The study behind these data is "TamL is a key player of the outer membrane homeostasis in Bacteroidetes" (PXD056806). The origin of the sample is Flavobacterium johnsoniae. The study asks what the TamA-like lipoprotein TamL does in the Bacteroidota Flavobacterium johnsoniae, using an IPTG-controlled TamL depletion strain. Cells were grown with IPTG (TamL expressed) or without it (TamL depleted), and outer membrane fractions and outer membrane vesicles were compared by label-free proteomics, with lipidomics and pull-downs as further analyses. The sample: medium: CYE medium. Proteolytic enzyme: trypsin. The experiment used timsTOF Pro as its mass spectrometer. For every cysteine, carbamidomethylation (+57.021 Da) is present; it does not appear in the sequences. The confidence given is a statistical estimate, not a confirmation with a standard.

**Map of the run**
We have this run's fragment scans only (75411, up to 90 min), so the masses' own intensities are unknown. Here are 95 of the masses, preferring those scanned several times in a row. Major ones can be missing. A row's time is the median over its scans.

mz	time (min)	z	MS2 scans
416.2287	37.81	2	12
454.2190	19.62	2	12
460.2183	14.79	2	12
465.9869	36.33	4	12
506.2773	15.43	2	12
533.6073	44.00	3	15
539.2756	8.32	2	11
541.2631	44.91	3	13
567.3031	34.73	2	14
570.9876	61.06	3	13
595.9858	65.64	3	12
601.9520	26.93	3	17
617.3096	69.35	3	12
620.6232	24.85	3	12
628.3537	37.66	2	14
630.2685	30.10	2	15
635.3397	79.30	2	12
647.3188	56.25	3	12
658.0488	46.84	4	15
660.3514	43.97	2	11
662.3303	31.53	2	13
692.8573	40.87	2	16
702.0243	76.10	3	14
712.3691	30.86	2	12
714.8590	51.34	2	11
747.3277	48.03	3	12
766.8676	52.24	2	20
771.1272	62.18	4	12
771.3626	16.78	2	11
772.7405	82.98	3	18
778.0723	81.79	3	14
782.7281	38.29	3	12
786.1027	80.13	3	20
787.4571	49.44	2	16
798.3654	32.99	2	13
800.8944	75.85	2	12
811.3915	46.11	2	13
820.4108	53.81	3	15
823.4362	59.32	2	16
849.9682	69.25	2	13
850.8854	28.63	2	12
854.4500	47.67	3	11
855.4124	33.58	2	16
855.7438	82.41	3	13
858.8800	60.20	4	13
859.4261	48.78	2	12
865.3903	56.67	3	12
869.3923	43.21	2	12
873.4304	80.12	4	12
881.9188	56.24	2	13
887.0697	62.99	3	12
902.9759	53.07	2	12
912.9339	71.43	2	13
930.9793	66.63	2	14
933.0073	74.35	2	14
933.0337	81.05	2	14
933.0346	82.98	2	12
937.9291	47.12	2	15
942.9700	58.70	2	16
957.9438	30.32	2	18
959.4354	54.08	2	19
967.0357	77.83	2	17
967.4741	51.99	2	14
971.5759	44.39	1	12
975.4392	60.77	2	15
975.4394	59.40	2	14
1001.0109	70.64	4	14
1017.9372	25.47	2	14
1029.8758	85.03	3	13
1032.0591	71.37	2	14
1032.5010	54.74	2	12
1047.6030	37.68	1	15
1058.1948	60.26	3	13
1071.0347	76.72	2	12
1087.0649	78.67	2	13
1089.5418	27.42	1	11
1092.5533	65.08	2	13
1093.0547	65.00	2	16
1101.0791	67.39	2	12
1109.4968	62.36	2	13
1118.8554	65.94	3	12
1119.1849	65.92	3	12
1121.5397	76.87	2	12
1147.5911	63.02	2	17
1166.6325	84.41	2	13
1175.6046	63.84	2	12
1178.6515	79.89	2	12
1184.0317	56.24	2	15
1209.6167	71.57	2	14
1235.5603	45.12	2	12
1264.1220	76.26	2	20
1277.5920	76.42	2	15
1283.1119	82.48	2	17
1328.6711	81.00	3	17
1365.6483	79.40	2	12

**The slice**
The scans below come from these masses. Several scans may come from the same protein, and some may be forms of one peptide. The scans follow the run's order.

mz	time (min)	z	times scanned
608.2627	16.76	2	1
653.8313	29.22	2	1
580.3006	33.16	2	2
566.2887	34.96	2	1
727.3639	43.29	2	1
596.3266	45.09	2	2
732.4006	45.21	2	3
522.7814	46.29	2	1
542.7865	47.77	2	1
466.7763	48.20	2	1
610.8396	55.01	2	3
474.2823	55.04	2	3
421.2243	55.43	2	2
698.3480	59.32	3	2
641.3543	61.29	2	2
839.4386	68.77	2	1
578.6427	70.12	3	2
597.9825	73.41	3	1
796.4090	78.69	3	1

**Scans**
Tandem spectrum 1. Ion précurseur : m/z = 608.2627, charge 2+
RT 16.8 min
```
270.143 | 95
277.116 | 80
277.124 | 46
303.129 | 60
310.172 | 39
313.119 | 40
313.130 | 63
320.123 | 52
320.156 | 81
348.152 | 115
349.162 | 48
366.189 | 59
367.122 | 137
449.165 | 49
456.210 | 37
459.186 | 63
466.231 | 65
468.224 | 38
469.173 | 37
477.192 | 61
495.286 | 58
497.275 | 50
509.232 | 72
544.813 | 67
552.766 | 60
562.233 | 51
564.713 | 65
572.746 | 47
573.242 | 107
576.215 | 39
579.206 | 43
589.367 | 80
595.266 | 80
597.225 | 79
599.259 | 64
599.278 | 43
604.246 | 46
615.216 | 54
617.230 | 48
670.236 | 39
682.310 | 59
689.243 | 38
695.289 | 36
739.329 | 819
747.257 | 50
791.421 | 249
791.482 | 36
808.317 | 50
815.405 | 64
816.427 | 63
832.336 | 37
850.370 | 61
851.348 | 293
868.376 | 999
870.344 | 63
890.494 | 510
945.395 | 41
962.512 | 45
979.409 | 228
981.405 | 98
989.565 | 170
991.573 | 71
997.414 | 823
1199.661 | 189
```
Best candidate: AFEEGSETMSK, near certain, 99%
From: Transcriptional regulator, TraR/DksA family (SAMN05444388_109111, A0A1M5S3S5)
Peak identities:
```
270.143 | 95 "?"
277.116 | 80 "internal-FE"
277.124 | 46 "?"
303.129 | 60 "?"
310.172 | 39 "?"
313.119 | 40 "?"
313.130 | 63 "?"
320.123 | 52 "?"
320.156 | 81 "a3"
348.152 | 115 "b3"
349.162 | 48 "?"
366.189 | 59 "?"
367.122 | 137 "?"
449.165 | 49 "?"
456.210 | 37 "?"
459.186 | 63 "b4-H2O"
466.231 | 65 "y4"
468.224 | 38 "?"
469.173 | 37 "?"
477.192 | 61 "b4"
495.286 | 58 "?"
497.275 | 50 "?"
509.232 | 72 "?"
544.813 | 67 "?"
552.766 | 60 "?"
562.233 | 51 "?"
564.713 | 65 "?"
572.746 | 47 "y10++"
573.242 | 107 "?"
576.215 | 39 "?"
579.206 | 43 "?"
589.367 | 80 "?"
595.266 | 80 "y5"
597.225 | 79 "?"
599.259 | 64 "precursor-H2O++"
599.278 | 43 "?"
604.246 | 46 "?"
615.216 | 54 "?"
617.230 | 48 "?"
670.236 | 39 "?"
682.310 | 59 "y6"
689.243 | 38 "?"
695.289 | 36 "?"
739.329 | 819 "y7"
747.257 | 50 "?"
791.421 | 249 "?"
791.482 | 36 "?"
808.317 | 50 "?"
815.405 | 64 "?"
816.427 | 63 "?"
832.336 | 37 "?"
850.370 | 61 "y8-H2O"
851.348 | 293 "b8"
868.376 | 999 "y8"
870.344 | 63 "?"
890.494 | 510 "?"
945.395 | 41 "?"
962.512 | 45 "?"
979.409 | 228 "y9-H2O"
981.405 | 98 "?"
989.565 | 170 "?"
991.573 | 71 "?"
997.414 | 823 "y9"
1199.661 | 189 "?"
```

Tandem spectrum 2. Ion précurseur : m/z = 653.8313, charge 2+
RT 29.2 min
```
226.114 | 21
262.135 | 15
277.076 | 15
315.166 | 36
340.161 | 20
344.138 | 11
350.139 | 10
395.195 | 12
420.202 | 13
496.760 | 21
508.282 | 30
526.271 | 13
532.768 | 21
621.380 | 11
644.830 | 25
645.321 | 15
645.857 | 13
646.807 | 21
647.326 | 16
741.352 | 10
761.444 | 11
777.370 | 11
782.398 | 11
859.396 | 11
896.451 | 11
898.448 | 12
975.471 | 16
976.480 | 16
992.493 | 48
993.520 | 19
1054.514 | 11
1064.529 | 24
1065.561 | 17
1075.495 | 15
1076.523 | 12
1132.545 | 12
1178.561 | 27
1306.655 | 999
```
Best candidate: KDAPNCLYLGR, near certain, 99%
From: Glutamine--fructose-6-phosphate aminotransferase [isomerizing] (glmS, A0A1M5R4V5)
Peak identities:
```
226.114 | 21 "b2-H2O"
262.135 | 15 "?"
277.076 | 15 "?"
315.166 | 36 "b3"
340.161 | 20 "?"
344.138 | 11 "?"
350.139 | 10 "?"
395.195 | 12 "b4-NH3"
420.202 | 13 "?"
496.760 | 21 "y8++"
508.282 | 30 "y4"
526.271 | 13 "b5"
532.768 | 21 "?"
621.380 | 11 "y5"
644.830 | 25 "precursor-H2O++"
645.321 | 15 "precursor-NH3++"
645.857 | 13 "?"
646.807 | 21 "?"
647.326 | 16 "?"
741.352 | 10 "?"
761.444 | 11 "?"
777.370 | 11 "?"
782.398 | 11 "?"
859.396 | 11 "?"
896.451 | 11 "?"
898.448 | 12 "?"
975.471 | 16 "y8-NH3"
976.480 | 16 "y8-NH3 iso1"
992.493 | 48 "y8"
993.520 | 19 "?"
1054.514 | 11 "?"
1064.529 | 24 "?"
1065.561 | 17 "?"
1075.495 | 15 "?"
1076.523 | 12 "?"
1132.545 | 12 "b10"
1178.561 | 27 "y10"
1306.655 | 999 "precursor"
```

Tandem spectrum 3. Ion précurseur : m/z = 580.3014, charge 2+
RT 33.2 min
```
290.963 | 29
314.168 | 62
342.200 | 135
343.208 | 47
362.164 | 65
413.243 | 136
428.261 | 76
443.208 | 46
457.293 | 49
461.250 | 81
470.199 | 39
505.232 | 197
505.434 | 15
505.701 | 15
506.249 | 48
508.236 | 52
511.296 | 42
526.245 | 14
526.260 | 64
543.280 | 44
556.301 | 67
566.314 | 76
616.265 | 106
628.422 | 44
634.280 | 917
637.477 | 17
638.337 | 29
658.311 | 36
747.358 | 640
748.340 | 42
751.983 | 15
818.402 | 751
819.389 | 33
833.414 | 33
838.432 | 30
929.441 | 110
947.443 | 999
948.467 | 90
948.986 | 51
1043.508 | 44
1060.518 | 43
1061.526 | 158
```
Best candidate: VLEALETNDR, near certain, 99%
From: Glutamine--fructose-6-phosphate aminotransferase [isomerizing] (glmS, A0A1M5R4V5)
Peak identities:
```
290.963 | 29 "?"
314.168 | 62 "internal-LEA"
342.200 | 135 "b3"
343.208 | 47 "?"
362.164 | 65 "?"
413.243 | 136 "b4"
428.261 | 76 "?"
443.208 | 46 "?"
457.293 | 49 "?"
461.250 | 81 "?"
470.199 | 39 "?"
505.232 | 197 "y4"
505.434 | 15 "?"
505.701 | 15 "?"
506.249 | 48 "?"
508.236 | 52 "?"
511.296 | 42 "?"
526.245 | 14 "?"
526.260 | 64 "?"
543.280 | 44 "?"
556.301 | 67 "?"
566.314 | 76 "?"
616.265 | 106 "y5-H2O"
628.422 | 44 "?"
634.280 | 917 "y5"
637.477 | 17 "?"
638.337 | 29 "?"
658.311 | 36 "?"
747.358 | 640 "y6"
748.340 | 42 "?"
751.983 | 15 "?"
818.402 | 751 "y7"
819.389 | 33 "?"
833.414 | 33 "?"
838.432 | 30 "?"
929.441 | 110 "y8-H2O"
947.443 | 999 "y8"
948.467 | 90 "?"
948.986 | 51 "?"
1043.508 | 44 "y9-NH3"
1060.518 | 43 "y9"
1061.526 | 158 "?"
```

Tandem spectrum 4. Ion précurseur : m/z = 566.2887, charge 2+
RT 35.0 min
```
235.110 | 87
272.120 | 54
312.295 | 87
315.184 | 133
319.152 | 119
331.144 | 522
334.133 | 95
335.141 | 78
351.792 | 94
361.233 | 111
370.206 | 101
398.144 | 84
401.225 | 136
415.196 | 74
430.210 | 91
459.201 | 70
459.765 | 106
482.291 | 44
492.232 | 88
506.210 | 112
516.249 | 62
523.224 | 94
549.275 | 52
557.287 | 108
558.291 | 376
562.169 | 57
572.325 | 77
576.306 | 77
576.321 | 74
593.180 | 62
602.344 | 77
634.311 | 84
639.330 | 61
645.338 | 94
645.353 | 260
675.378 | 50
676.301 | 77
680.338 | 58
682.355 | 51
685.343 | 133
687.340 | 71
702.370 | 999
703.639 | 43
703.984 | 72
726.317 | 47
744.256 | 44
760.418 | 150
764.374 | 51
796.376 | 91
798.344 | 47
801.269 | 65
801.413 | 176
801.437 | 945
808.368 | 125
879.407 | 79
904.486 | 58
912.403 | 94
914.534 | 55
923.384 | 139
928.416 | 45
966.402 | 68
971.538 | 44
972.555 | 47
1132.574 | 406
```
Best candidate: CGIVGYIGHR, near certain, 99%
From: Glutamine--fructose-6-phosphate aminotransferase [isomerizing] (glmS, A0A1M5R4V5)
Peak identities:
```
235.110 | 87 "?"
272.120 | 54 "?"
312.295 | 87 "?"
315.184 | 133 "?"
319.152 | 119 "?"
331.144 | 522 "b3"
334.133 | 95 "?"
335.141 | 78 "?"
351.792 | 94 "?"
361.233 | 111 "?"
370.206 | 101 "?"
398.144 | 84 "?"
401.225 | 136 "y7++"
415.196 | 74 "?"
430.210 | 91 "b4"
459.201 | 70 "?"
459.765 | 106 "?"
482.291 | 44 "y4"
492.232 | 88 "?"
506.210 | 112 "?"
516.249 | 62 "?"
523.224 | 94 "?"
549.275 | 52 "?"
557.287 | 108 "precursor-H2O++"
558.291 | 376 "?"
562.169 | 57 "?"
572.325 | 77 "?"
576.306 | 77 "?"
576.321 | 74 "?"
593.180 | 62 "?"
602.344 | 77 "?"
634.311 | 84 "?"
639.330 | 61 "?"
645.338 | 94 "?"
645.353 | 260 "y5"
675.378 | 50 "?"
676.301 | 77 "?"
680.338 | 58 "?"
682.355 | 51 "?"
685.343 | 133 "y6-NH3"
687.340 | 71 "?"
702.370 | 999 "y6"
703.639 | 43 "?"
703.984 | 72 "?"
726.317 | 47 "?"
744.256 | 44 "?"
760.418 | 150 "?"
764.374 | 51 "?"
796.376 | 91 "?"
798.344 | 47 "?"
801.269 | 65 "?"
801.413 | 176 "?"
801.437 | 945 "y7"
808.368 | 125 "?"
879.407 | 79 "?"
904.486 | 58 "?"
912.403 | 94 "?"
914.534 | 55 "y8"
923.384 | 139 "?"
928.416 | 45 "?"
966.402 | 68 "?"
971.538 | 44 "y9"
972.555 | 47 "?"
1132.574 | 406 "?"
```

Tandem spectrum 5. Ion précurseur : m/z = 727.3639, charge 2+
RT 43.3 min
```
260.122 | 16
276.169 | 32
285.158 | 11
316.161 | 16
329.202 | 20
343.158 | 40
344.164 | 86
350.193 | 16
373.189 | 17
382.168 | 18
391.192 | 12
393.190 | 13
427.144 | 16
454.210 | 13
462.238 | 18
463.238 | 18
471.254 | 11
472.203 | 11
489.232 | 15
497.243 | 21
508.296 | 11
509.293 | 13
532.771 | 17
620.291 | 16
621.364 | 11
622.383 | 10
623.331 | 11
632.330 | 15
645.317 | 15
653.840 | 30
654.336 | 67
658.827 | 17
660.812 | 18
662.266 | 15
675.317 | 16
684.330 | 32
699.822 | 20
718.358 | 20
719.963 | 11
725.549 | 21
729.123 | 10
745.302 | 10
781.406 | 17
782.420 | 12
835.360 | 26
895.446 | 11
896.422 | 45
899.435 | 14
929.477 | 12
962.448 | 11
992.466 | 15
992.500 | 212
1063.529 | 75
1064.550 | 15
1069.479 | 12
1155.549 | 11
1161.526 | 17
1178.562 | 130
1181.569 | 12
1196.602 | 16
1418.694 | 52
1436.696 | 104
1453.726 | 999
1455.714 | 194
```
Against scan 2, this peptide measures about 147.07 Da heavier. Recurring here: scan 2's y8 and y10. Shifted by that mass: that scan's b3 to 462.238 (b4 here).
Best candidate: FKDAPNCLYLGR, near certain, 99%
From: Glutamine--fructose-6-phosphate aminotransferase [isomerizing] (glmS, A0A1M5R4V5)
Peak identities:
```
260.122 | 16 "?"
276.169 | 32 "b2"
285.158 | 11 "?"
316.161 | 16 "?"
329.202 | 20 "?"
343.158 | 40 "?"
344.164 | 86 "?"
350.193 | 16 "?"
373.189 | 17 "b3-H2O"
382.168 | 18 "?"
391.192 | 12 "b3"
393.190 | 13 "?"
427.144 | 16 "?"
454.210 | 13 "?"
462.238 | 18 "b4"
463.238 | 18 "?"
471.254 | 11 "?"
472.203 | 11 "?"
489.232 | 15 "?"
497.243 | 21 "?"
508.296 | 11 "y4"
509.293 | 13 "?"
532.771 | 17 "?"
620.291 | 16 "?"
621.364 | 11 "y5"
622.383 | 10 "?"
623.331 | 11 "?"
632.330 | 15 "?"
645.317 | 15 "y11-NH3++"
653.840 | 30 "y11++"
654.336 | 67 "?"
658.827 | 17 "?"
660.812 | 18 "?"
662.266 | 15 "?"
675.317 | 16 "?"
684.330 | 32 "?"
699.822 | 20 "?"
718.358 | 20 "precursor-H2O++"
719.963 | 11 "?"
725.549 | 21 "?"
729.123 | 10 "?"
745.302 | 10 "?"
781.406 | 17 "y6"
782.420 | 12 "?"
835.360 | 26 "?"
895.446 | 11 "y7"
896.422 | 45 "?"
899.435 | 14 "?"
929.477 | 12 "?"
962.448 | 11 "?"
992.466 | 15 "?"
992.500 | 212 "y8"
1063.529 | 75 "y9"
1064.550 | 15 "?"
1069.479 | 12 "?"
1155.549 | 11 "?"
1161.526 | 17 "y10-NH3"
1178.562 | 130 "y10"
1181.569 | 12 "?"
1196.602 | 16 "?"
1418.694 | 52 "?"
1436.696 | 104 "?"
1453.726 | 999 "precursor"
1455.714 | 194 "?"
```

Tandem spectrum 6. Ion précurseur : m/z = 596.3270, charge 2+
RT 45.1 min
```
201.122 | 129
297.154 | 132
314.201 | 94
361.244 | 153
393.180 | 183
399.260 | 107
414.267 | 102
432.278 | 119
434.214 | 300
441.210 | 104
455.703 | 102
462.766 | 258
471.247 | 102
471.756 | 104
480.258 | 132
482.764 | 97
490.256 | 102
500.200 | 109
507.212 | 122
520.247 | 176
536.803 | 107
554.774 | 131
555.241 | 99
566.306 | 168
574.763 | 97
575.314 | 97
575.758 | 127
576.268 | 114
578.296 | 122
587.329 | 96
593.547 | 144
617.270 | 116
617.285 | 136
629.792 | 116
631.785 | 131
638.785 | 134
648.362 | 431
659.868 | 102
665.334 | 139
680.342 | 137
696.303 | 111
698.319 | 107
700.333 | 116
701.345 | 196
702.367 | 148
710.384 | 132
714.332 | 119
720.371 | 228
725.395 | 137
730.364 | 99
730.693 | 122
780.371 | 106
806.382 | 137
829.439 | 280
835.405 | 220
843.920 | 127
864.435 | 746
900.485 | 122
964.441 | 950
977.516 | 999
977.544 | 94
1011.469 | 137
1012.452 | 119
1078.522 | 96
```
Best candidate: TILSESEAITK, near certain, 99%
From: KpsF/GutQ family protein (Fjoh_0282, A5FNA5)
Peak identities:
```
201.122 | 129 "?"
297.154 | 132 "?"
314.201 | 94 "?"
361.244 | 153 "y3"
393.180 | 183 "?"
399.260 | 107 "?"
414.267 | 102 "y4-H2O"
432.278 | 119 "y4"
434.214 | 300 "?"
441.210 | 104 "?"
455.703 | 102 "?"
462.766 | 258 "?"
471.247 | 102 "?"
471.756 | 104 "?"
480.258 | 132 "y9-H2O++"
482.764 | 97 "?"
490.256 | 102 "?"
500.200 | 109 "?"
507.212 | 122 "?"
520.247 | 176 "?"
536.803 | 107 "y10-H2O++"
554.774 | 131 "?"
555.241 | 99 "?"
566.306 | 168 "?"
574.763 | 97 "?"
575.314 | 97 "?"
575.758 | 127 "?"
576.268 | 114 "?"
578.296 | 122 "?"
587.329 | 96 "precursor-H2O++"
593.547 | 144 "?"
617.270 | 116 "?"
617.285 | 136 "?"
629.792 | 116 "?"
631.785 | 131 "?"
638.785 | 134 "?"
648.362 | 431 "y6"
659.868 | 102 "?"
665.334 | 139 "?"
680.342 | 137 "?"
696.303 | 111 "?"
698.319 | 107 "?"
700.333 | 116 "?"
701.345 | 196 "?"
702.367 | 148 "?"
710.384 | 132 "?"
714.332 | 119 "?"
720.371 | 228 "?"
725.395 | 137 "?"
730.364 | 99 "?"
730.693 | 122 "?"
780.371 | 106 "?"
806.382 | 137 "?"
829.439 | 280 "?"
835.405 | 220 "?"
843.920 | 127 "?"
864.435 | 746 "y8"
900.485 | 122 "?"
964.441 | 950 "?"
977.516 | 999 "y9"
977.544 | 94 "?"
1011.469 | 137 "?"
1012.452 | 119 "?"
1078.522 | 96 "?"
```

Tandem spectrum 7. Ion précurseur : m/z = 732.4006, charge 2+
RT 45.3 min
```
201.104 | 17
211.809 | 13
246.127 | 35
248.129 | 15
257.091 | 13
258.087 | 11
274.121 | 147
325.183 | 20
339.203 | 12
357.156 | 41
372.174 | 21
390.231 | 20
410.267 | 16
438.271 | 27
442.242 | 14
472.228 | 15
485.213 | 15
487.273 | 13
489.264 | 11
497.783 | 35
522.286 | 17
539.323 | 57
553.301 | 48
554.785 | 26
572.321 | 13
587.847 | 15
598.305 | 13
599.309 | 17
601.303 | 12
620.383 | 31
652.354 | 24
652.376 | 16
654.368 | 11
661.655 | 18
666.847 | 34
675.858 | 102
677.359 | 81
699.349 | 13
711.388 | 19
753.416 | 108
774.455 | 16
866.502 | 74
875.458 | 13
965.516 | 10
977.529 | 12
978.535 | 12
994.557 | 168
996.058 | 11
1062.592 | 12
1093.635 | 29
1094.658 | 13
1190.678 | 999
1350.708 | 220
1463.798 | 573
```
Best candidate: ICPVQITVYKDK, near certain, 99%
From: Large ribosomal subunit protein uL11 (rplK, A5FIK2)
Peak identities:
```
201.104 | 17 "?"
211.809 | 13 "?"
246.127 | 35 "a2"
248.129 | 15 "?"
257.091 | 13 "?"
258.087 | 11 "?"
274.121 | 147 "b2"
325.183 | 20 "?"
339.203 | 12 "?"
357.156 | 41 "?"
372.174 | 21 "?"
390.231 | 20 "y3"
410.267 | 16 "?"
438.271 | 27 "internal-PVQI"
442.242 | 14 "?"
472.228 | 15 "?"
485.213 | 15 "?"
487.273 | 13 "?"
489.264 | 11 "y8-NH3++"
497.783 | 35 "y8++"
522.286 | 17 "?"
539.323 | 57 "internal-PVQIT"
553.301 | 48 "y4"
554.785 | 26 "?"
572.321 | 13 "?"
587.847 | 15 "?"
598.305 | 13 "b5"
599.309 | 17 "?"
601.303 | 12 "?"
620.383 | 31 "?"
652.354 | 24 "?"
652.376 | 16 "y5"
654.368 | 11 "?"
661.655 | 18 "?"
666.847 | 34 "y11-H2O++"
675.858 | 102 "y11++"
677.359 | 81 "?"
699.349 | 13 "?"
711.388 | 19 "b6"
753.416 | 108 "y6"
774.455 | 16 "?"
866.502 | 74 "y7"
875.458 | 13 "?"
965.516 | 10 "?"
977.529 | 12 "y8-NH3"
978.535 | 12 "y8-NH3 iso1"
994.557 | 168 "y8"
996.058 | 11 "?"
1062.592 | 12 "?"
1093.635 | 29 "y9"
1094.658 | 13 "?"
1190.678 | 999 "y10"
1350.708 | 220 "y11"
1463.798 | 573 "precursor"
```

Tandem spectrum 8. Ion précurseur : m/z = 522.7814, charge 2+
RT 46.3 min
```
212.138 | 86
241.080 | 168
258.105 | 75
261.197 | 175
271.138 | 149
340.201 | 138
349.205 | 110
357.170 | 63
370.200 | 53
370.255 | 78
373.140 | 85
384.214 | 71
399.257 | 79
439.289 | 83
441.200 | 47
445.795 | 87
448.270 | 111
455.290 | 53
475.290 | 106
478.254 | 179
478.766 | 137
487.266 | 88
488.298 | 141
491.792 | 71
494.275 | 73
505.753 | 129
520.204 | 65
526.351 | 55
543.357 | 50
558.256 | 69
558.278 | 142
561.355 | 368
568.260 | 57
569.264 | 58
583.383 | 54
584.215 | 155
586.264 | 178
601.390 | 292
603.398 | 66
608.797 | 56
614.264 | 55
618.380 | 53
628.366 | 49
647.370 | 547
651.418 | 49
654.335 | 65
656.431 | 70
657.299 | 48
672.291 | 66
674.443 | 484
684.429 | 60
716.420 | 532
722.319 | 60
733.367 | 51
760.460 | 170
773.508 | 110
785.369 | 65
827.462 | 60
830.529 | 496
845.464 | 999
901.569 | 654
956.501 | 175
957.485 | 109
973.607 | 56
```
Best candidate: AQEDLDLIK, near certain, 99%
From: Transcriptional regulator, TraR/DksA family (SAMN05444388_109111, A0A1M5S3S5)
Peak identities:
```
212.138 | 86 "?"
241.080 | 168 "?"
258.105 | 75 "?"
261.197 | 175 "?"
271.138 | 149 "?"
340.201 | 138 "?"
349.205 | 110 "?"
357.170 | 63 "?"
370.200 | 53 "?"
370.255 | 78 "?"
373.140 | 85 "?"
384.214 | 71 "?"
399.257 | 79 "?"
439.289 | 83 "?"
441.200 | 47 "?"
445.795 | 87 "?"
448.270 | 111 "?"
455.290 | 53 "internal-LDLI"
475.290 | 106 "?"
478.254 | 179 "y8-H2O++"
478.766 | 137 "?"
487.266 | 88 "y8++"
488.298 | 141 "?"
491.792 | 71 "?"
494.275 | 73 "?"
505.753 | 129 "?"
520.204 | 65 "?"
526.351 | 55 "?"
543.357 | 50 "?"
558.256 | 69 "?"
558.278 | 142 "?"
561.355 | 368 "?"
568.260 | 57 "?"
569.264 | 58 "?"
583.383 | 54 "y5-H2O"
584.215 | 155 "?"
586.264 | 178 "?"
601.390 | 292 "y5"
603.398 | 66 "?"
608.797 | 56 "?"
614.264 | 55 "?"
618.380 | 53 "?"
628.366 | 49 "?"
647.370 | 547 "?"
651.418 | 49 "?"
654.335 | 65 "?"
656.431 | 70 "?"
657.299 | 48 "?"
672.291 | 66 "b6"
674.443 | 484 "?"
684.429 | 60 "?"
716.420 | 532 "y6"
722.319 | 60 "?"
733.367 | 51 "?"
760.460 | 170 "?"
773.508 | 110 "?"
785.369 | 65 "b7"
827.462 | 60 "y7-H2O"
830.529 | 496 "?"
845.464 | 999 "y7"
901.569 | 654 "?"
956.501 | 175 "y8-NH3"
957.485 | 109 "?"
973.607 | 56 "?"
```

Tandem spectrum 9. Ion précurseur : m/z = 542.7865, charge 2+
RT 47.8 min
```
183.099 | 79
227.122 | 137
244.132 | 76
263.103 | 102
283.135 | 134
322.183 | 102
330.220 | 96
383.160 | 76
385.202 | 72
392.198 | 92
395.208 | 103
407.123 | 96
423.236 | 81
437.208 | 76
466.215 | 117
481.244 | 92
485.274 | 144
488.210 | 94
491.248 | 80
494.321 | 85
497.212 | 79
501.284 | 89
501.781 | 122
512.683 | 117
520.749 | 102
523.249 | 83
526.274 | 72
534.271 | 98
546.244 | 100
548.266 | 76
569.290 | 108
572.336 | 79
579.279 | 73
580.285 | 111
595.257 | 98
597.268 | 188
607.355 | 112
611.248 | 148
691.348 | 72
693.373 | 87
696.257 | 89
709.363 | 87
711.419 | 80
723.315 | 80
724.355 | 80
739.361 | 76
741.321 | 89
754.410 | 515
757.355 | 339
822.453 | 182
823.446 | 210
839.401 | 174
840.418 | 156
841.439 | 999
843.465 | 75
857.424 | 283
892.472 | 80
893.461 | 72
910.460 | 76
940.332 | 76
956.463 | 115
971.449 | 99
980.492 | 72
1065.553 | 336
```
Best candidate: DKSFDFVVK, near certain, 98%
From: Large ribosomal subunit protein uL11 (rplK, A5FIK2)
Peak identities:
```
183.099 | 79 "?"
227.122 | 137 "?"
244.132 | 76 "b2"
263.103 | 102 "?"
283.135 | 134 "?"
322.183 | 102 "?"
330.220 | 96 "?"
383.160 | 76 "?"
385.202 | 72 "?"
392.198 | 92 "?"
395.208 | 103 "?"
407.123 | 96 "?"
423.236 | 81 "?"
437.208 | 76 "?"
466.215 | 117 "?"
481.244 | 92 "?"
485.274 | 144 "y8++"
488.210 | 94 "?"
491.248 | 80 "?"
494.321 | 85 "?"
497.212 | 79 "?"
501.284 | 89 "?"
501.781 | 122 "?"
512.683 | 117 "?"
520.749 | 102 "?"
523.249 | 83 "?"
526.274 | 72 "?"
534.271 | 98 "precursor-NH3++"
546.244 | 100 "?"
548.266 | 76 "?"
569.290 | 108 "?"
572.336 | 79 "?"
579.279 | 73 "?"
580.285 | 111 "?"
595.257 | 98 "?"
597.268 | 188 "?"
607.355 | 112 "y5"
611.248 | 148 "?"
691.348 | 72 "?"
693.373 | 87 "?"
696.257 | 89 "?"
709.363 | 87 "?"
711.419 | 80 "?"
723.315 | 80 "?"
724.355 | 80 "?"
739.361 | 76 "?"
741.321 | 89 "?"
754.410 | 515 "y6"
757.355 | 339 "?"
822.453 | 182 "?"
823.446 | 210 "y7-H2O"
839.401 | 174 "b7"
840.418 | 156 "?"
841.439 | 999 "y7"
843.465 | 75 "?"
857.424 | 283 "?"
892.472 | 80 "?"
893.461 | 72 "?"
910.460 | 76 "?"
940.332 | 76 "?"
956.463 | 115 "?"
971.449 | 99 "?"
980.492 | 72 "?"
1065.553 | 336 "?"
```

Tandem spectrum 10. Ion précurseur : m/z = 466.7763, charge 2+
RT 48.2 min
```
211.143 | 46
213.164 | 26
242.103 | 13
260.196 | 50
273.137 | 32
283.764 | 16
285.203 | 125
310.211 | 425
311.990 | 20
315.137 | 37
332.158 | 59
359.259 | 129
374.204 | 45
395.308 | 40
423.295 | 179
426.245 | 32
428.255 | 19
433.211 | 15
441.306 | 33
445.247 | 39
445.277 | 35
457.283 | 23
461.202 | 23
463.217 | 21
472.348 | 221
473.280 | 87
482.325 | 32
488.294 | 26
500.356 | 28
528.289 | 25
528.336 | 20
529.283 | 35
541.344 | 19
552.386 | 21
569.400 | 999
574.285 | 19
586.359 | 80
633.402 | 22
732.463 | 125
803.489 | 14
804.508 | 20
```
Best candidate: EAYPIVIK, near certain, 99%
From: Glutamine--fructose-6-phosphate aminotransferase [isomerizing] (glmS, A0A1M5R4V5)
Peak identities:
```
211.143 | 46 "internal-PI"
213.164 | 26 "?"
242.103 | 13 "?"
260.196 | 50 "y2"
273.137 | 32 "?"
283.764 | 16 "?"
285.203 | 125 "y5++"
310.211 | 425 "internal-PIV"
311.990 | 20 "?"
315.137 | 37 "?"
332.158 | 59 "internal-AYP"
359.259 | 129 "?"
374.204 | 45 "internal-YPI"
395.308 | 40 "?"
423.295 | 179 "internal-PIVI"
426.245 | 32 "?"
428.255 | 19 "?"
433.211 | 15 "?"
441.306 | 33 "?"
445.247 | 39 "?"
445.277 | 35 "?"
457.283 | 23 "?"
461.202 | 23 "b4"
463.217 | 21 "?"
472.348 | 221 "y4"
473.280 | 87 "?"
482.325 | 32 "?"
488.294 | 26 "?"
500.356 | 28 "?"
528.289 | 25 "?"
528.336 | 20 "?"
529.283 | 35 "?"
541.344 | 19 "?"
552.386 | 21 "?"
569.400 | 999 "y5"
574.285 | 19 "b5"
586.359 | 80 "?"
633.402 | 22 "?"
732.463 | 125 "y6"
803.489 | 14 "?"
804.508 | 20 "?"
```

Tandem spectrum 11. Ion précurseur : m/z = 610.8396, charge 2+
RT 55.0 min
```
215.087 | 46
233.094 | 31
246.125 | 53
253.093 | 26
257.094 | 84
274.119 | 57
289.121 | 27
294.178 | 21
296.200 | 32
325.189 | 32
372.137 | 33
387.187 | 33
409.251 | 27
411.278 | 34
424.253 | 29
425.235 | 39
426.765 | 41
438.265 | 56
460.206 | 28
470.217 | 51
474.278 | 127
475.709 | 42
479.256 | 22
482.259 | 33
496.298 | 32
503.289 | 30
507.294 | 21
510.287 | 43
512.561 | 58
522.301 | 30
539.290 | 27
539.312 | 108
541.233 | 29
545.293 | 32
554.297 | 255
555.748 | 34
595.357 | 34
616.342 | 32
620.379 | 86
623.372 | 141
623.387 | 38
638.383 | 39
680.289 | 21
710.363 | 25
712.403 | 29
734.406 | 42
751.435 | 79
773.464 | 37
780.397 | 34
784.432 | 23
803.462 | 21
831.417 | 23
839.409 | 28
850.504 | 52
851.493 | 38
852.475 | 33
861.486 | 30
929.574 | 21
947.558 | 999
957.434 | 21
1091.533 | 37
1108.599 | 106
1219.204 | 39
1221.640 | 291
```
Compared with scan 7, the neutral mass is about 243.12 Da lighter. The peaks in common include scan 7's b2. Shifted by that mass: that scan's y5 to 409.251 (y3 here), y6 to 510.287 (y4 here), y7 to 623.372 (y5 here), y8 to 751.435 (y6 here), y9 to 850.504 (y7 here).
Best candidate: ICPVQITVYK, near certain, 99%
From: Large ribosomal subunit protein uL11 (rplK, A5FIK2)
Peak identities:
```
215.087 | 46 "?"
233.094 | 31 "?"
246.125 | 53 "a2"
253.093 | 26 "?"
257.094 | 84 "?"
274.119 | 57 "b2"
289.121 | 27 "?"
294.178 | 21 "?"
296.200 | 32 "?"
325.189 | 32 "internal-PVQ"
372.137 | 33 "?"
387.187 | 33 "?"
409.251 | 27 "y3"
411.278 | 34 "?"
424.253 | 29 "?"
425.235 | 39 "?"
426.765 | 41 "?"
438.265 | 56 "?"
460.206 | 28 "?"
470.217 | 51 "?"
474.278 | 127 "y8++"
475.709 | 42 "?"
479.256 | 22 "?"
482.259 | 33 "?"
496.298 | 32 "?"
503.289 | 30 "?"
507.294 | 21 "?"
510.287 | 43 "y4"
512.561 | 58 "?"
522.301 | 30 "?"
539.290 | 27 "?"
539.312 | 108 "?"
541.233 | 29 "?"
545.293 | 32 "y9-H2O++"
554.297 | 255 "y9++"
555.748 | 34 "?"
595.357 | 34 "?"
616.342 | 32 "?"
620.379 | 86 "?"
623.372 | 141 "y5"
623.387 | 38 "?"
638.383 | 39 "internal-PVQITV"
680.289 | 21 "?"
710.363 | 25 "?"
712.403 | 29 "?"
734.406 | 42 "y6-NH3"
751.435 | 79 "y6"
773.464 | 37 "?"
780.397 | 34 "?"
784.432 | 23 "?"
803.462 | 21 "?"
831.417 | 23 "?"
839.409 | 28 "?"
850.504 | 52 "y7"
851.493 | 38 "?"
852.475 | 33 "?"
861.486 | 30 "?"
929.574 | 21 "?"
947.558 | 999 "y8"
957.434 | 21 "?"
1091.533 | 37 "?"
1108.599 | 106 "?"
1219.204 | 39 "?"
1221.640 | 291 "?"
```

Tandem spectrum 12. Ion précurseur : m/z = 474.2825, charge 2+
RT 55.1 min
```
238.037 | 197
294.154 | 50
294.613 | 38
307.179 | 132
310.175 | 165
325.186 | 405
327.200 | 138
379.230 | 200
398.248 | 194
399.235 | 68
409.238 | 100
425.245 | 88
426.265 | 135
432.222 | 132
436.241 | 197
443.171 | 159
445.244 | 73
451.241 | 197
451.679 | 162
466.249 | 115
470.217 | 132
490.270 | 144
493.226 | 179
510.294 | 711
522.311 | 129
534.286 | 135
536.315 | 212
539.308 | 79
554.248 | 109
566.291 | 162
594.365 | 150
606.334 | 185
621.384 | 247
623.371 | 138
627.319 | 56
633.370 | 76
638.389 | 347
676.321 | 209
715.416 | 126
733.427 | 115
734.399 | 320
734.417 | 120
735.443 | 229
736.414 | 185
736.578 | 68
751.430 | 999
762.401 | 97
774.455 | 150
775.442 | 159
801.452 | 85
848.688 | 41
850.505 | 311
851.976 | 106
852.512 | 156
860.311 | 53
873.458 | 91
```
Relative to scan 11, this peptide measures about 273.11 Da lighter. Recurring here: that scan's y4, y5, y6 and y7.
Best candidate: PVQITVYK, near certain, 99%
From: Large ribosomal subunit protein uL11 (rplK, A5FIK2)
Peak identities:
```
238.037 | 197 "?"
294.154 | 50 "?"
294.613 | 38 "?"
307.179 | 132 "b3-H2O"
310.175 | 165 "y2"
325.186 | 405 "b3"
327.200 | 138 "?"
379.230 | 200 "?"
398.248 | 194 "?"
399.235 | 68 "?"
409.238 | 100 "y3"
425.245 | 88 "?"
426.265 | 135 "?"
432.222 | 132 "?"
436.241 | 197 "?"
443.171 | 159 "?"
445.244 | 73 "?"
451.241 | 197 "?"
451.679 | 162 "?"
466.249 | 115 "?"
470.217 | 132 "?"
490.270 | 144 "?"
493.226 | 179 "?"
510.294 | 711 "y4"
522.311 | 129 "?"
534.286 | 135 "?"
536.315 | 212 "?"
539.308 | 79 "b5"
554.248 | 109 "?"
566.291 | 162 "?"
594.365 | 150 "?"
606.334 | 185 "?"
621.384 | 247 "?"
623.371 | 138 "y5"
627.319 | 56 "?"
633.370 | 76 "?"
638.389 | 347 "b6"
676.321 | 209 "?"
715.416 | 126 "?"
733.427 | 115 "y6-H2O"
734.399 | 320 "?"
734.417 | 120 "y6-NH3"
735.443 | 229 "?"
736.414 | 185 "?"
736.578 | 68 "?"
751.430 | 999 "y6"
762.401 | 97 "?"
774.455 | 150 "?"
775.442 | 159 "?"
801.452 | 85 "b7"
848.688 | 41 "?"
850.505 | 311 "y7"
851.976 | 106 "?"
852.512 | 156 "?"
860.311 | 53 "?"
873.458 | 91 "?"
```

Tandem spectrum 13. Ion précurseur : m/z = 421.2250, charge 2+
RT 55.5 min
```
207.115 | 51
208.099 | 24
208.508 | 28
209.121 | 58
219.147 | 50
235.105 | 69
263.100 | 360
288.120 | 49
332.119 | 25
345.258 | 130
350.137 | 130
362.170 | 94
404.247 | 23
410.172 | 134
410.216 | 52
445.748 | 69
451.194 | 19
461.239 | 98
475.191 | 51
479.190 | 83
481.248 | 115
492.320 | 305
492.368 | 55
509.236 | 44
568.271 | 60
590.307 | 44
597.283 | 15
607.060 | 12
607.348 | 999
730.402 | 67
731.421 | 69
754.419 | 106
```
Best candidate: SFDFVVK, very likely, 90%
From: Large ribosomal subunit protein uL11 (rplK, A5FIK2)
Peak identities:
```
207.115 | 51 "a2"
208.099 | 24 "?"
208.508 | 28 "?"
209.121 | 58 "?"
219.147 | 50 "?"
235.105 | 69 "b2"
263.100 | 360 "?"
288.120 | 49 "?"
332.119 | 25 "b3-H2O"
345.258 | 130 "?"
350.137 | 130 "b3"
362.170 | 94 "internal-DFV"
404.247 | 23 "?"
410.172 | 134 "internal-FDF"
410.216 | 52 "?"
445.748 | 69 "?"
451.194 | 19 "?"
461.239 | 98 "internal-DFVV"
475.191 | 51 "?"
479.190 | 83 "b4-H2O"
481.248 | 115 "?"
492.320 | 305 "y4"
492.368 | 55 "?"
509.236 | 44 "?"
568.271 | 60 "?"
590.307 | 44 "?"
597.283 | 15 "?"
607.060 | 12 "?"
607.348 | 999 "y5"
730.402 | 67 "?"
731.421 | 69 "?"
754.419 | 106 "y6"
```

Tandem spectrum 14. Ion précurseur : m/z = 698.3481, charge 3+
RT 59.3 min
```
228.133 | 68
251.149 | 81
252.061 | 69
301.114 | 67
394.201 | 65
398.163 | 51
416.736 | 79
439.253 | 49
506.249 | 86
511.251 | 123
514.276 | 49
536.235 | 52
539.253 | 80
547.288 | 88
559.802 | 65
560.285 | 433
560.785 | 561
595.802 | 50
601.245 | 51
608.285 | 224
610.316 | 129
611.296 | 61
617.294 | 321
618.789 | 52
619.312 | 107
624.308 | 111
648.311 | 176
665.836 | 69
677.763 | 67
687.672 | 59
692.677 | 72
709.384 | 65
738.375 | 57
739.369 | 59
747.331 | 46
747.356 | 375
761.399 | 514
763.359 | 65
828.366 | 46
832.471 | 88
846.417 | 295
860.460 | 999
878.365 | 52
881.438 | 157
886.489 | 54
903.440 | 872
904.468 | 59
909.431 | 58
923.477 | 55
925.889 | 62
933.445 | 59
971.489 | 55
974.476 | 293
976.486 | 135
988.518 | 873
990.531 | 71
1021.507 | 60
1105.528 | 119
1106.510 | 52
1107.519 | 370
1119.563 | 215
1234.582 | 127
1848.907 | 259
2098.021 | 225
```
Best candidate: LHPNEGIVQMAGVEDNLEK, near certain, 99%
From: Glutamine--fructose-6-phosphate aminotransferase [isomerizing] (glmS, A0A1M5R4V5)
Peak identities:
```
228.133 | 68 "internal-VQ"
251.149 | 81 "b2"
252.061 | 69 "?"
301.114 | 67 "internal-NEG"
394.201 | 65 "?"
398.163 | 51 "internal-PNEG"
416.736 | 79 "?"
439.253 | 49 "?"
506.249 | 86 "?"
511.251 | 123 "internal-PNEGI"
514.276 | 49 "?"
536.235 | 52 "?"
539.253 | 80 "?"
547.288 | 88 "?"
559.802 | 65 "?"
560.285 | 433 "b10++"
560.785 | 561 "b10++ iso1"
595.802 | 50 "b11++"
601.245 | 51 "?"
608.285 | 224 "y11-H2O++"
610.316 | 129 "internal-PNEGIV"
611.296 | 61 "?"
617.294 | 321 "y11++"
618.789 | 52 "?"
619.312 | 107 "?"
624.308 | 111 "b12++"
648.311 | 176 "b6"
665.836 | 69 "?"
677.763 | 67 "?"
687.672 | 59 "?"
692.677 | 72 "precursor-NH3+++"
709.384 | 65 "?"
738.375 | 57 "b14++"
739.369 | 59 "?"
747.331 | 46 "?"
747.356 | 375 "y6"
761.399 | 514 "b7"
763.359 | 65 "?"
828.366 | 46 "?"
832.471 | 88 "a8"
846.417 | 295 "y7"
860.460 | 999 "b8"
878.365 | 52 "?"
881.438 | 157 "?"
886.489 | 54 "?"
903.440 | 872 "y8"
904.468 | 59 "?"
909.431 | 58 "b17++"
923.477 | 55 "?"
925.889 | 62 "?"
933.445 | 59 "?"
971.489 | 55 "b9-NH3"
974.476 | 293 "y9"
976.486 | 135 "?"
988.518 | 873 "b9"
990.531 | 71 "?"
1021.507 | 60 "?"
1105.528 | 119 "y10"
1106.510 | 52 "?"
1107.519 | 370 "?"
1119.563 | 215 "b10"
1234.582 | 127 "?"
1848.907 | 259 "?"
2098.021 | 225 "?"
```

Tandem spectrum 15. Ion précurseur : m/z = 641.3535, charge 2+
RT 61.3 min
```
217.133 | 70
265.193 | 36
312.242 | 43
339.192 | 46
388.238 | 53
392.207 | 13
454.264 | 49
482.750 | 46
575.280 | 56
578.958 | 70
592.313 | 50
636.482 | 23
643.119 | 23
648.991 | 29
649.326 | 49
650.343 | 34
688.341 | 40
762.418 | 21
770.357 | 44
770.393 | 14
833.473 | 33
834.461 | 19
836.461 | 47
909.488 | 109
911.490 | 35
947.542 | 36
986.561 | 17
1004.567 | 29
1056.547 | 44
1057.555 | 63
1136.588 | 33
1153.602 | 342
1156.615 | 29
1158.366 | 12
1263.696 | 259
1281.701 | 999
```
Best candidate: KPFFLSGGIGMK, near certain, 99%
From: N-(5'-phosphoribosyl)anthranilate isomerase (trpF, A5FA72)
Peak identities:
```
217.133 | 70 "?"
265.193 | 36 "?"
312.242 | 43 "?"
339.192 | 46 "?"
388.238 | 53 "?"
392.207 | 13 "?"
454.264 | 49 "?"
482.750 | 46 "?"
575.280 | 56 "?"
578.958 | 70 "?"
592.313 | 50 "internal-PFFLS"
636.482 | 23 "?"
643.119 | 23 "?"
648.991 | 29 "?"
649.326 | 49 "y7"
650.343 | 34 "?"
688.341 | 40 "?"
762.418 | 21 "y8"
770.357 | 44 "?"
770.393 | 14 "?"
833.473 | 33 "?"
834.461 | 19 "b8"
836.461 | 47 "?"
909.488 | 109 "y9"
911.490 | 35 "?"
947.542 | 36 "b9"
986.561 | 17 "b10-H2O"
1004.567 | 29 "b10"
1056.547 | 44 "y10"
1057.555 | 63 "?"
1136.588 | 33 "y11-NH3"
1153.602 | 342 "y11"
1156.615 | 29 "?"
1158.366 | 12 "?"
1263.696 | 259 "?"
1281.701 | 999 "precursor"
```

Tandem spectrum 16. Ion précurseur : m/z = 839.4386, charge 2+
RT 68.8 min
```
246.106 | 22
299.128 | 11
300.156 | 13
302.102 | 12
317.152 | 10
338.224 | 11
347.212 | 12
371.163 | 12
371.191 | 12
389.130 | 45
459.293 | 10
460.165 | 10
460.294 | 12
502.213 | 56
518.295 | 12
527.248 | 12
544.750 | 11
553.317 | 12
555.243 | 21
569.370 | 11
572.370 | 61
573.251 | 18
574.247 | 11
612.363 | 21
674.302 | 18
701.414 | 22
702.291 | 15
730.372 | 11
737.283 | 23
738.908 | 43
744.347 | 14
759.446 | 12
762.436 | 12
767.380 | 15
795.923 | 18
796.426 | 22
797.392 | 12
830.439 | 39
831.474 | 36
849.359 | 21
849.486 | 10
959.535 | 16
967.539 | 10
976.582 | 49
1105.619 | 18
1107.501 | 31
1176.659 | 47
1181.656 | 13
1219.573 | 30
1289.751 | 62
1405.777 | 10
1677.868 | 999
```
Best candidate: SDADLAEFKEIIQAK, near certain, 99%
From: Transcriptional regulator, TraR/DksA family (SAMN05444388_109111, A0A1M5S3S5)
Peak identities:
```
246.106 | 22 "a3"
299.128 | 11 "?"
300.156 | 13 "internal-ADL"
302.102 | 12 "?"
317.152 | 10 "?"
338.224 | 11 "?"
347.212 | 12 "?"
371.163 | 12 "?"
371.191 | 12 "internal-ADLA"
389.130 | 45 "b4"
459.293 | 10 "y4"
460.165 | 10 "?"
460.294 | 12 "?"
502.213 | 56 "b5"
518.295 | 12 "internal-FKEI"
527.248 | 12 "?"
544.750 | 11 "b10-H2O++"
553.317 | 12 "y9++"
555.243 | 21 "b6-H2O"
569.370 | 11 "?"
572.370 | 61 "y5"
573.251 | 18 "b6"
574.247 | 11 "?"
612.363 | 21 "?"
674.302 | 18 "a7"
701.414 | 22 "y6"
702.291 | 15 "b7"
730.372 | 11 "?"
737.283 | 23 "?"
738.908 | 43 "?"
744.347 | 14 "?"
759.446 | 12 "?"
762.436 | 12 "?"
767.380 | 15 "?"
795.923 | 18 "y14++"
796.426 | 22 "y14++ iso1"
797.392 | 12 "?"
830.439 | 39 "precursor-H2O++"
831.474 | 36 "?"
849.359 | 21 "b8"
849.486 | 10 "?"
959.535 | 16 "?"
967.539 | 10 "?"
976.582 | 49 "y8"
1105.619 | 18 "y9"
1107.501 | 31 "?"
1176.659 | 47 "y10"
1181.656 | 13 "?"
1219.573 | 30 "b11"
1289.751 | 62 "y11"
1405.777 | 10 "?"
1677.868 | 999 "precursor"
```

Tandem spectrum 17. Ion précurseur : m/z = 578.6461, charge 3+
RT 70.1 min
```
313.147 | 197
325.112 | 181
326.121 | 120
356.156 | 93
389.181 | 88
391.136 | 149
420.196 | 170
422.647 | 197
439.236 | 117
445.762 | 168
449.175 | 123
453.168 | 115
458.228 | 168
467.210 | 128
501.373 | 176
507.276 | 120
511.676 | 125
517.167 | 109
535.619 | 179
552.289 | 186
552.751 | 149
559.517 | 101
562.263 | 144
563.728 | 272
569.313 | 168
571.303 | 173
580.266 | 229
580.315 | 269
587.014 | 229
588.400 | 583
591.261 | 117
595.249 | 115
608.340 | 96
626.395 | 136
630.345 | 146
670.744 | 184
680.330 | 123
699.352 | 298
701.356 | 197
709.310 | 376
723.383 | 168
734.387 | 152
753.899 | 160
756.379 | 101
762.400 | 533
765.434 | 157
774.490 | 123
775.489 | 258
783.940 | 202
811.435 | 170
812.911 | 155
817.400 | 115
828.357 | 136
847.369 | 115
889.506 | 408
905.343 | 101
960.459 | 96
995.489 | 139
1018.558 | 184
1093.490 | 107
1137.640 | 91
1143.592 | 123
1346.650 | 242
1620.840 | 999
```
Best candidate: LPGGNGTTFDWSILKK, near certain, 99%
From: N-(5'-phosphoribosyl)anthranilate isomerase (trpF, A5FA72)
Peak identities:
```
313.147 | 197 "?"
325.112 | 181 "?"
326.121 | 120 "?"
356.156 | 93 "?"
389.181 | 88 "?"
391.136 | 149 "?"
420.196 | 170 "?"
422.647 | 197 "?"
439.236 | 117 "b5"
445.762 | 168 "?"
449.175 | 123 "?"
453.168 | 115 "?"
458.228 | 168 "?"
467.210 | 128 "?"
501.373 | 176 "y4"
507.276 | 120 "?"
511.676 | 125 "?"
517.167 | 109 "?"
535.619 | 179 "?"
552.289 | 186 "?"
552.751 | 149 "?"
559.517 | 101 "?"
562.263 | 144 "?"
563.728 | 272 "?"
569.313 | 168 "y9++"
571.303 | 173 "?"
580.266 | 229 "b7-NH3"
580.315 | 269 "?"
587.014 | 229 "?"
588.400 | 583 "y5"
591.261 | 117 "?"
595.249 | 115 "?"
608.340 | 96 "?"
626.395 | 136 "?"
630.345 | 146 "?"
670.744 | 184 "?"
680.330 | 123 "b8-H2O"
699.352 | 298 "?"
701.356 | 197 "?"
709.310 | 376 "?"
723.383 | 168 "?"
734.387 | 152 "?"
753.899 | 160 "?"
756.379 | 101 "?"
762.400 | 533 "y14++"
765.434 | 157 "?"
774.490 | 123 "y6"
775.489 | 258 "?"
783.940 | 202 "?"
811.435 | 170 "?"
812.911 | 155 "?"
817.400 | 115 "?"
828.357 | 136 "?"
847.369 | 115 "?"
889.506 | 408 "y7"
905.343 | 101 "?"
960.459 | 96 "b10"
995.489 | 139 "?"
1018.558 | 184 "y8-H2O"
1093.490 | 107 "?"
1137.640 | 91 "y9"
1143.592 | 123 "?"
1346.650 | 242 "b13"
1620.840 | 999 "y15"
```

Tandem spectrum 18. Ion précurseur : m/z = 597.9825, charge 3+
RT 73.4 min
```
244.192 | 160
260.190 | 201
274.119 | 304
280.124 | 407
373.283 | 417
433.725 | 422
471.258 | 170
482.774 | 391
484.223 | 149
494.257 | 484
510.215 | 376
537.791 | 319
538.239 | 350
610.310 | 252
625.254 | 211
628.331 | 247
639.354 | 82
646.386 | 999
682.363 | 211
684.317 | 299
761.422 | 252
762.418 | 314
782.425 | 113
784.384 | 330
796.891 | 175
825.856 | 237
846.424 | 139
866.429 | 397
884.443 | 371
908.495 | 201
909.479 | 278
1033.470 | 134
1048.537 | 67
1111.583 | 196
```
Best candidate: GKLPGGN(deam)GTTFDWSILK, very likely, 85%
From: N-(5'-phosphoribosyl)anthranilate isomerase (trpF, A5FA72)
Peak identities:
```
244.192 | 160 "?"
260.190 | 201 "?"
274.119 | 304 "?"
280.124 | 407 "?"
373.283 | 417 "y3"
433.725 | 422 "b10-H2O++"
471.258 | 170 "?"
482.774 | 391 "?"
484.223 | 149 "?"
494.257 | 484 "?"
510.215 | 376 "?"
537.791 | 319 "?"
538.239 | 350 "?"
610.310 | 252 "?"
625.254 | 211 "?"
628.331 | 247 "?"
639.354 | 82 "?"
646.386 | 999 "y5"
682.363 | 211 "b8"
684.317 | 299 "?"
761.422 | 252 "y6"
762.418 | 314 "?"
782.425 | 113 "?"
784.384 | 330 "?"
796.891 | 175 "?"
825.856 | 237 "?"
846.424 | 139 "?"
866.429 | 397 "b10-H2O"
884.443 | 371 "b10"
908.495 | 201 "y7"
909.479 | 278 "?"
1033.470 | 134 "?"
1048.537 | 67 "?"
1111.583 | 196 "?"
```

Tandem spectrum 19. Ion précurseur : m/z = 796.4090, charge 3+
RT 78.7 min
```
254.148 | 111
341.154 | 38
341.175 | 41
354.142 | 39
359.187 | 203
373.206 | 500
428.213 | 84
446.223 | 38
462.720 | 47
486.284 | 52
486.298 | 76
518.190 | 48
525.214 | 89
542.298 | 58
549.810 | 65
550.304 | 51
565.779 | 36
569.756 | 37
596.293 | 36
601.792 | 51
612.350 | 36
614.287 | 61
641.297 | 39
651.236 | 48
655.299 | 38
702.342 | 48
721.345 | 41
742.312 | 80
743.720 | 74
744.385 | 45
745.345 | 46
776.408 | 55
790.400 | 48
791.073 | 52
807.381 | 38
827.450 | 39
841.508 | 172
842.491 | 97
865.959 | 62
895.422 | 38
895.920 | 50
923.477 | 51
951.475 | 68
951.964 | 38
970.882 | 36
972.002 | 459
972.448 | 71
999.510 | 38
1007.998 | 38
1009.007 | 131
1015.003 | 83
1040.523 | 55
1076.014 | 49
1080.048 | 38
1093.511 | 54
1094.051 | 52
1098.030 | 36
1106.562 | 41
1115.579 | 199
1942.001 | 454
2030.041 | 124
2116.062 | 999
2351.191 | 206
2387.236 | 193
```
Best candidate: GTLSSPDFHAYLQELELIPEK, very likely, 90%
From: Glutamine--fructose-6-phosphate aminotransferase [isomerizing] (glmS, A0A1M5R4V5)
Peak identities:
```
254.148 | 111 "b3-H2O"
341.154 | 38 "?"
341.175 | 41 "?"
354.142 | 39 "?"
359.187 | 203 "b4"
373.206 | 500 "y3"
428.213 | 84 "b5-H2O"
446.223 | 38 "b5"
462.720 | 47 "b9-H2O++"
486.284 | 52 "?"
486.298 | 76 "y4"
518.190 | 48 "?"
525.214 | 89 "?"
542.298 | 58 "?"
549.810 | 65 "y9++"
550.304 | 51 "?"
565.779 | 36 "?"
569.756 | 37 "?"
596.293 | 36 "?"
601.792 | 51 "?"
612.350 | 36 "?"
614.287 | 61 "?"
641.297 | 39 "?"
651.236 | 48 "?"
655.299 | 38 "?"
702.342 | 48 "?"
721.345 | 41 "?"
742.312 | 80 "?"
743.720 | 74 "y19+++"
744.385 | 45 "?"
745.345 | 46 "?"
776.408 | 55 "?"
790.400 | 48 "precursor-H2O+++"
791.073 | 52 "?"
807.381 | 38 "?"
827.450 | 39 "?"
841.508 | 172 "y7"
842.491 | 97 "?"
865.959 | 62 "?"
895.422 | 38 "?"
895.920 | 50 "?"
923.477 | 51 "?"
951.475 | 68 "b17++"
951.964 | 38 "?"
970.882 | 36 "?"
972.002 | 459 "?"
972.448 | 71 "?"
999.510 | 38 "b18-NH3++"
1007.998 | 38 "b18++"
1009.007 | 131 "?"
1015.003 | 83 "y17++"
1040.523 | 55 "?"
1076.014 | 49 "?"
1080.048 | 38 "?"
1093.511 | 54 "?"
1094.051 | 52 "?"
1098.030 | 36 "?"
1106.562 | 41 "y19-NH3++"
1115.579 | 199 "?"
1942.001 | 454 "y16"
2030.041 | 124 "?"
2116.062 | 999 "y18"
2351.191 | 206 "?"
2387.236 | 193 "?"
```

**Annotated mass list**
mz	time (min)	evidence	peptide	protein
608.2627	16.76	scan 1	AFEEGSETMSK	Transcriptional regulator, TraR/DksA family (A0A1M5S3S5)
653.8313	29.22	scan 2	KDAPNCLYLGR	glmS
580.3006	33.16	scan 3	VLEALETNDR	glmS
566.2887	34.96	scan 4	CGIVGYIGHR	glmS
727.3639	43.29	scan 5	FKDAPNCLYLGR	glmS
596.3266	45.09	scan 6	TILSESEAITK	KpsF/GutQ family protein (A5FNA5)
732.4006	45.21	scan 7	ICPVQITVYKDK	rplK
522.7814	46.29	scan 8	AQEDLDLIK	Transcriptional regulator, TraR/DksA family (A0A1M5S3S5)
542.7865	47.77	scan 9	DKSFDFVVK	rplK
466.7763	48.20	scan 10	EAYPIVIK	glmS
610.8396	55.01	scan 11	ICPVQITVYK	rplK
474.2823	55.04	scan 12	PVQITVYK	rplK
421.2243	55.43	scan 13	SFDFVVK	rplK
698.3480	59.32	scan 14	LHPNEGIVQMAGVEDNLEK	glmS
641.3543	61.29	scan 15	KPFFLSGGIGMK	trpF
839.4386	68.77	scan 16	SDADLAEFKEIIQAK	Transcriptional regulator, TraR/DksA family (A0A1M5S3S5)
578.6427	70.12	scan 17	LPGGNGTTFDWSILKK	trpF
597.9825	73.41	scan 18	GKLPGGN(deam)GTTFDWSILK	trpF
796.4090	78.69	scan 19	GTLSSPDFHAYLQELELIPEK	glmS

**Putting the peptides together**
- Scans 1, 8 and 16: 3 peptides of Transcriptional regulator, TraR/DksA family (SAMN05444388_109111, A0A1M5S3S5). These scans cover residues 9-23, 27-35 and 55-65 of its 126 residues.
- Scans 2, 3, 4, 5, 10, 14 and 19: 7 peptides of Glutamine--fructose-6-phosphate aminotransferase [isomerizing] (glmS, A0A1M5R4V5). These scans cover residues 2-19, 278-296, 431-461 and 469-480 of its 616 residues.
- Scans 7, 9, 11, 12 and 13: 5 peptides of Large ribosomal subunit protein uL11 (rplK, A5FIK2). These scans cover residues 53-71 of its 145 residues.
- Scans 15, 17 and 18: 3 peptides of N-(5'-phosphoribosyl)anthranilate isomerase (trpF, A5FA72). These scans cover residues 129-146 and 151-162 of its 210 residues.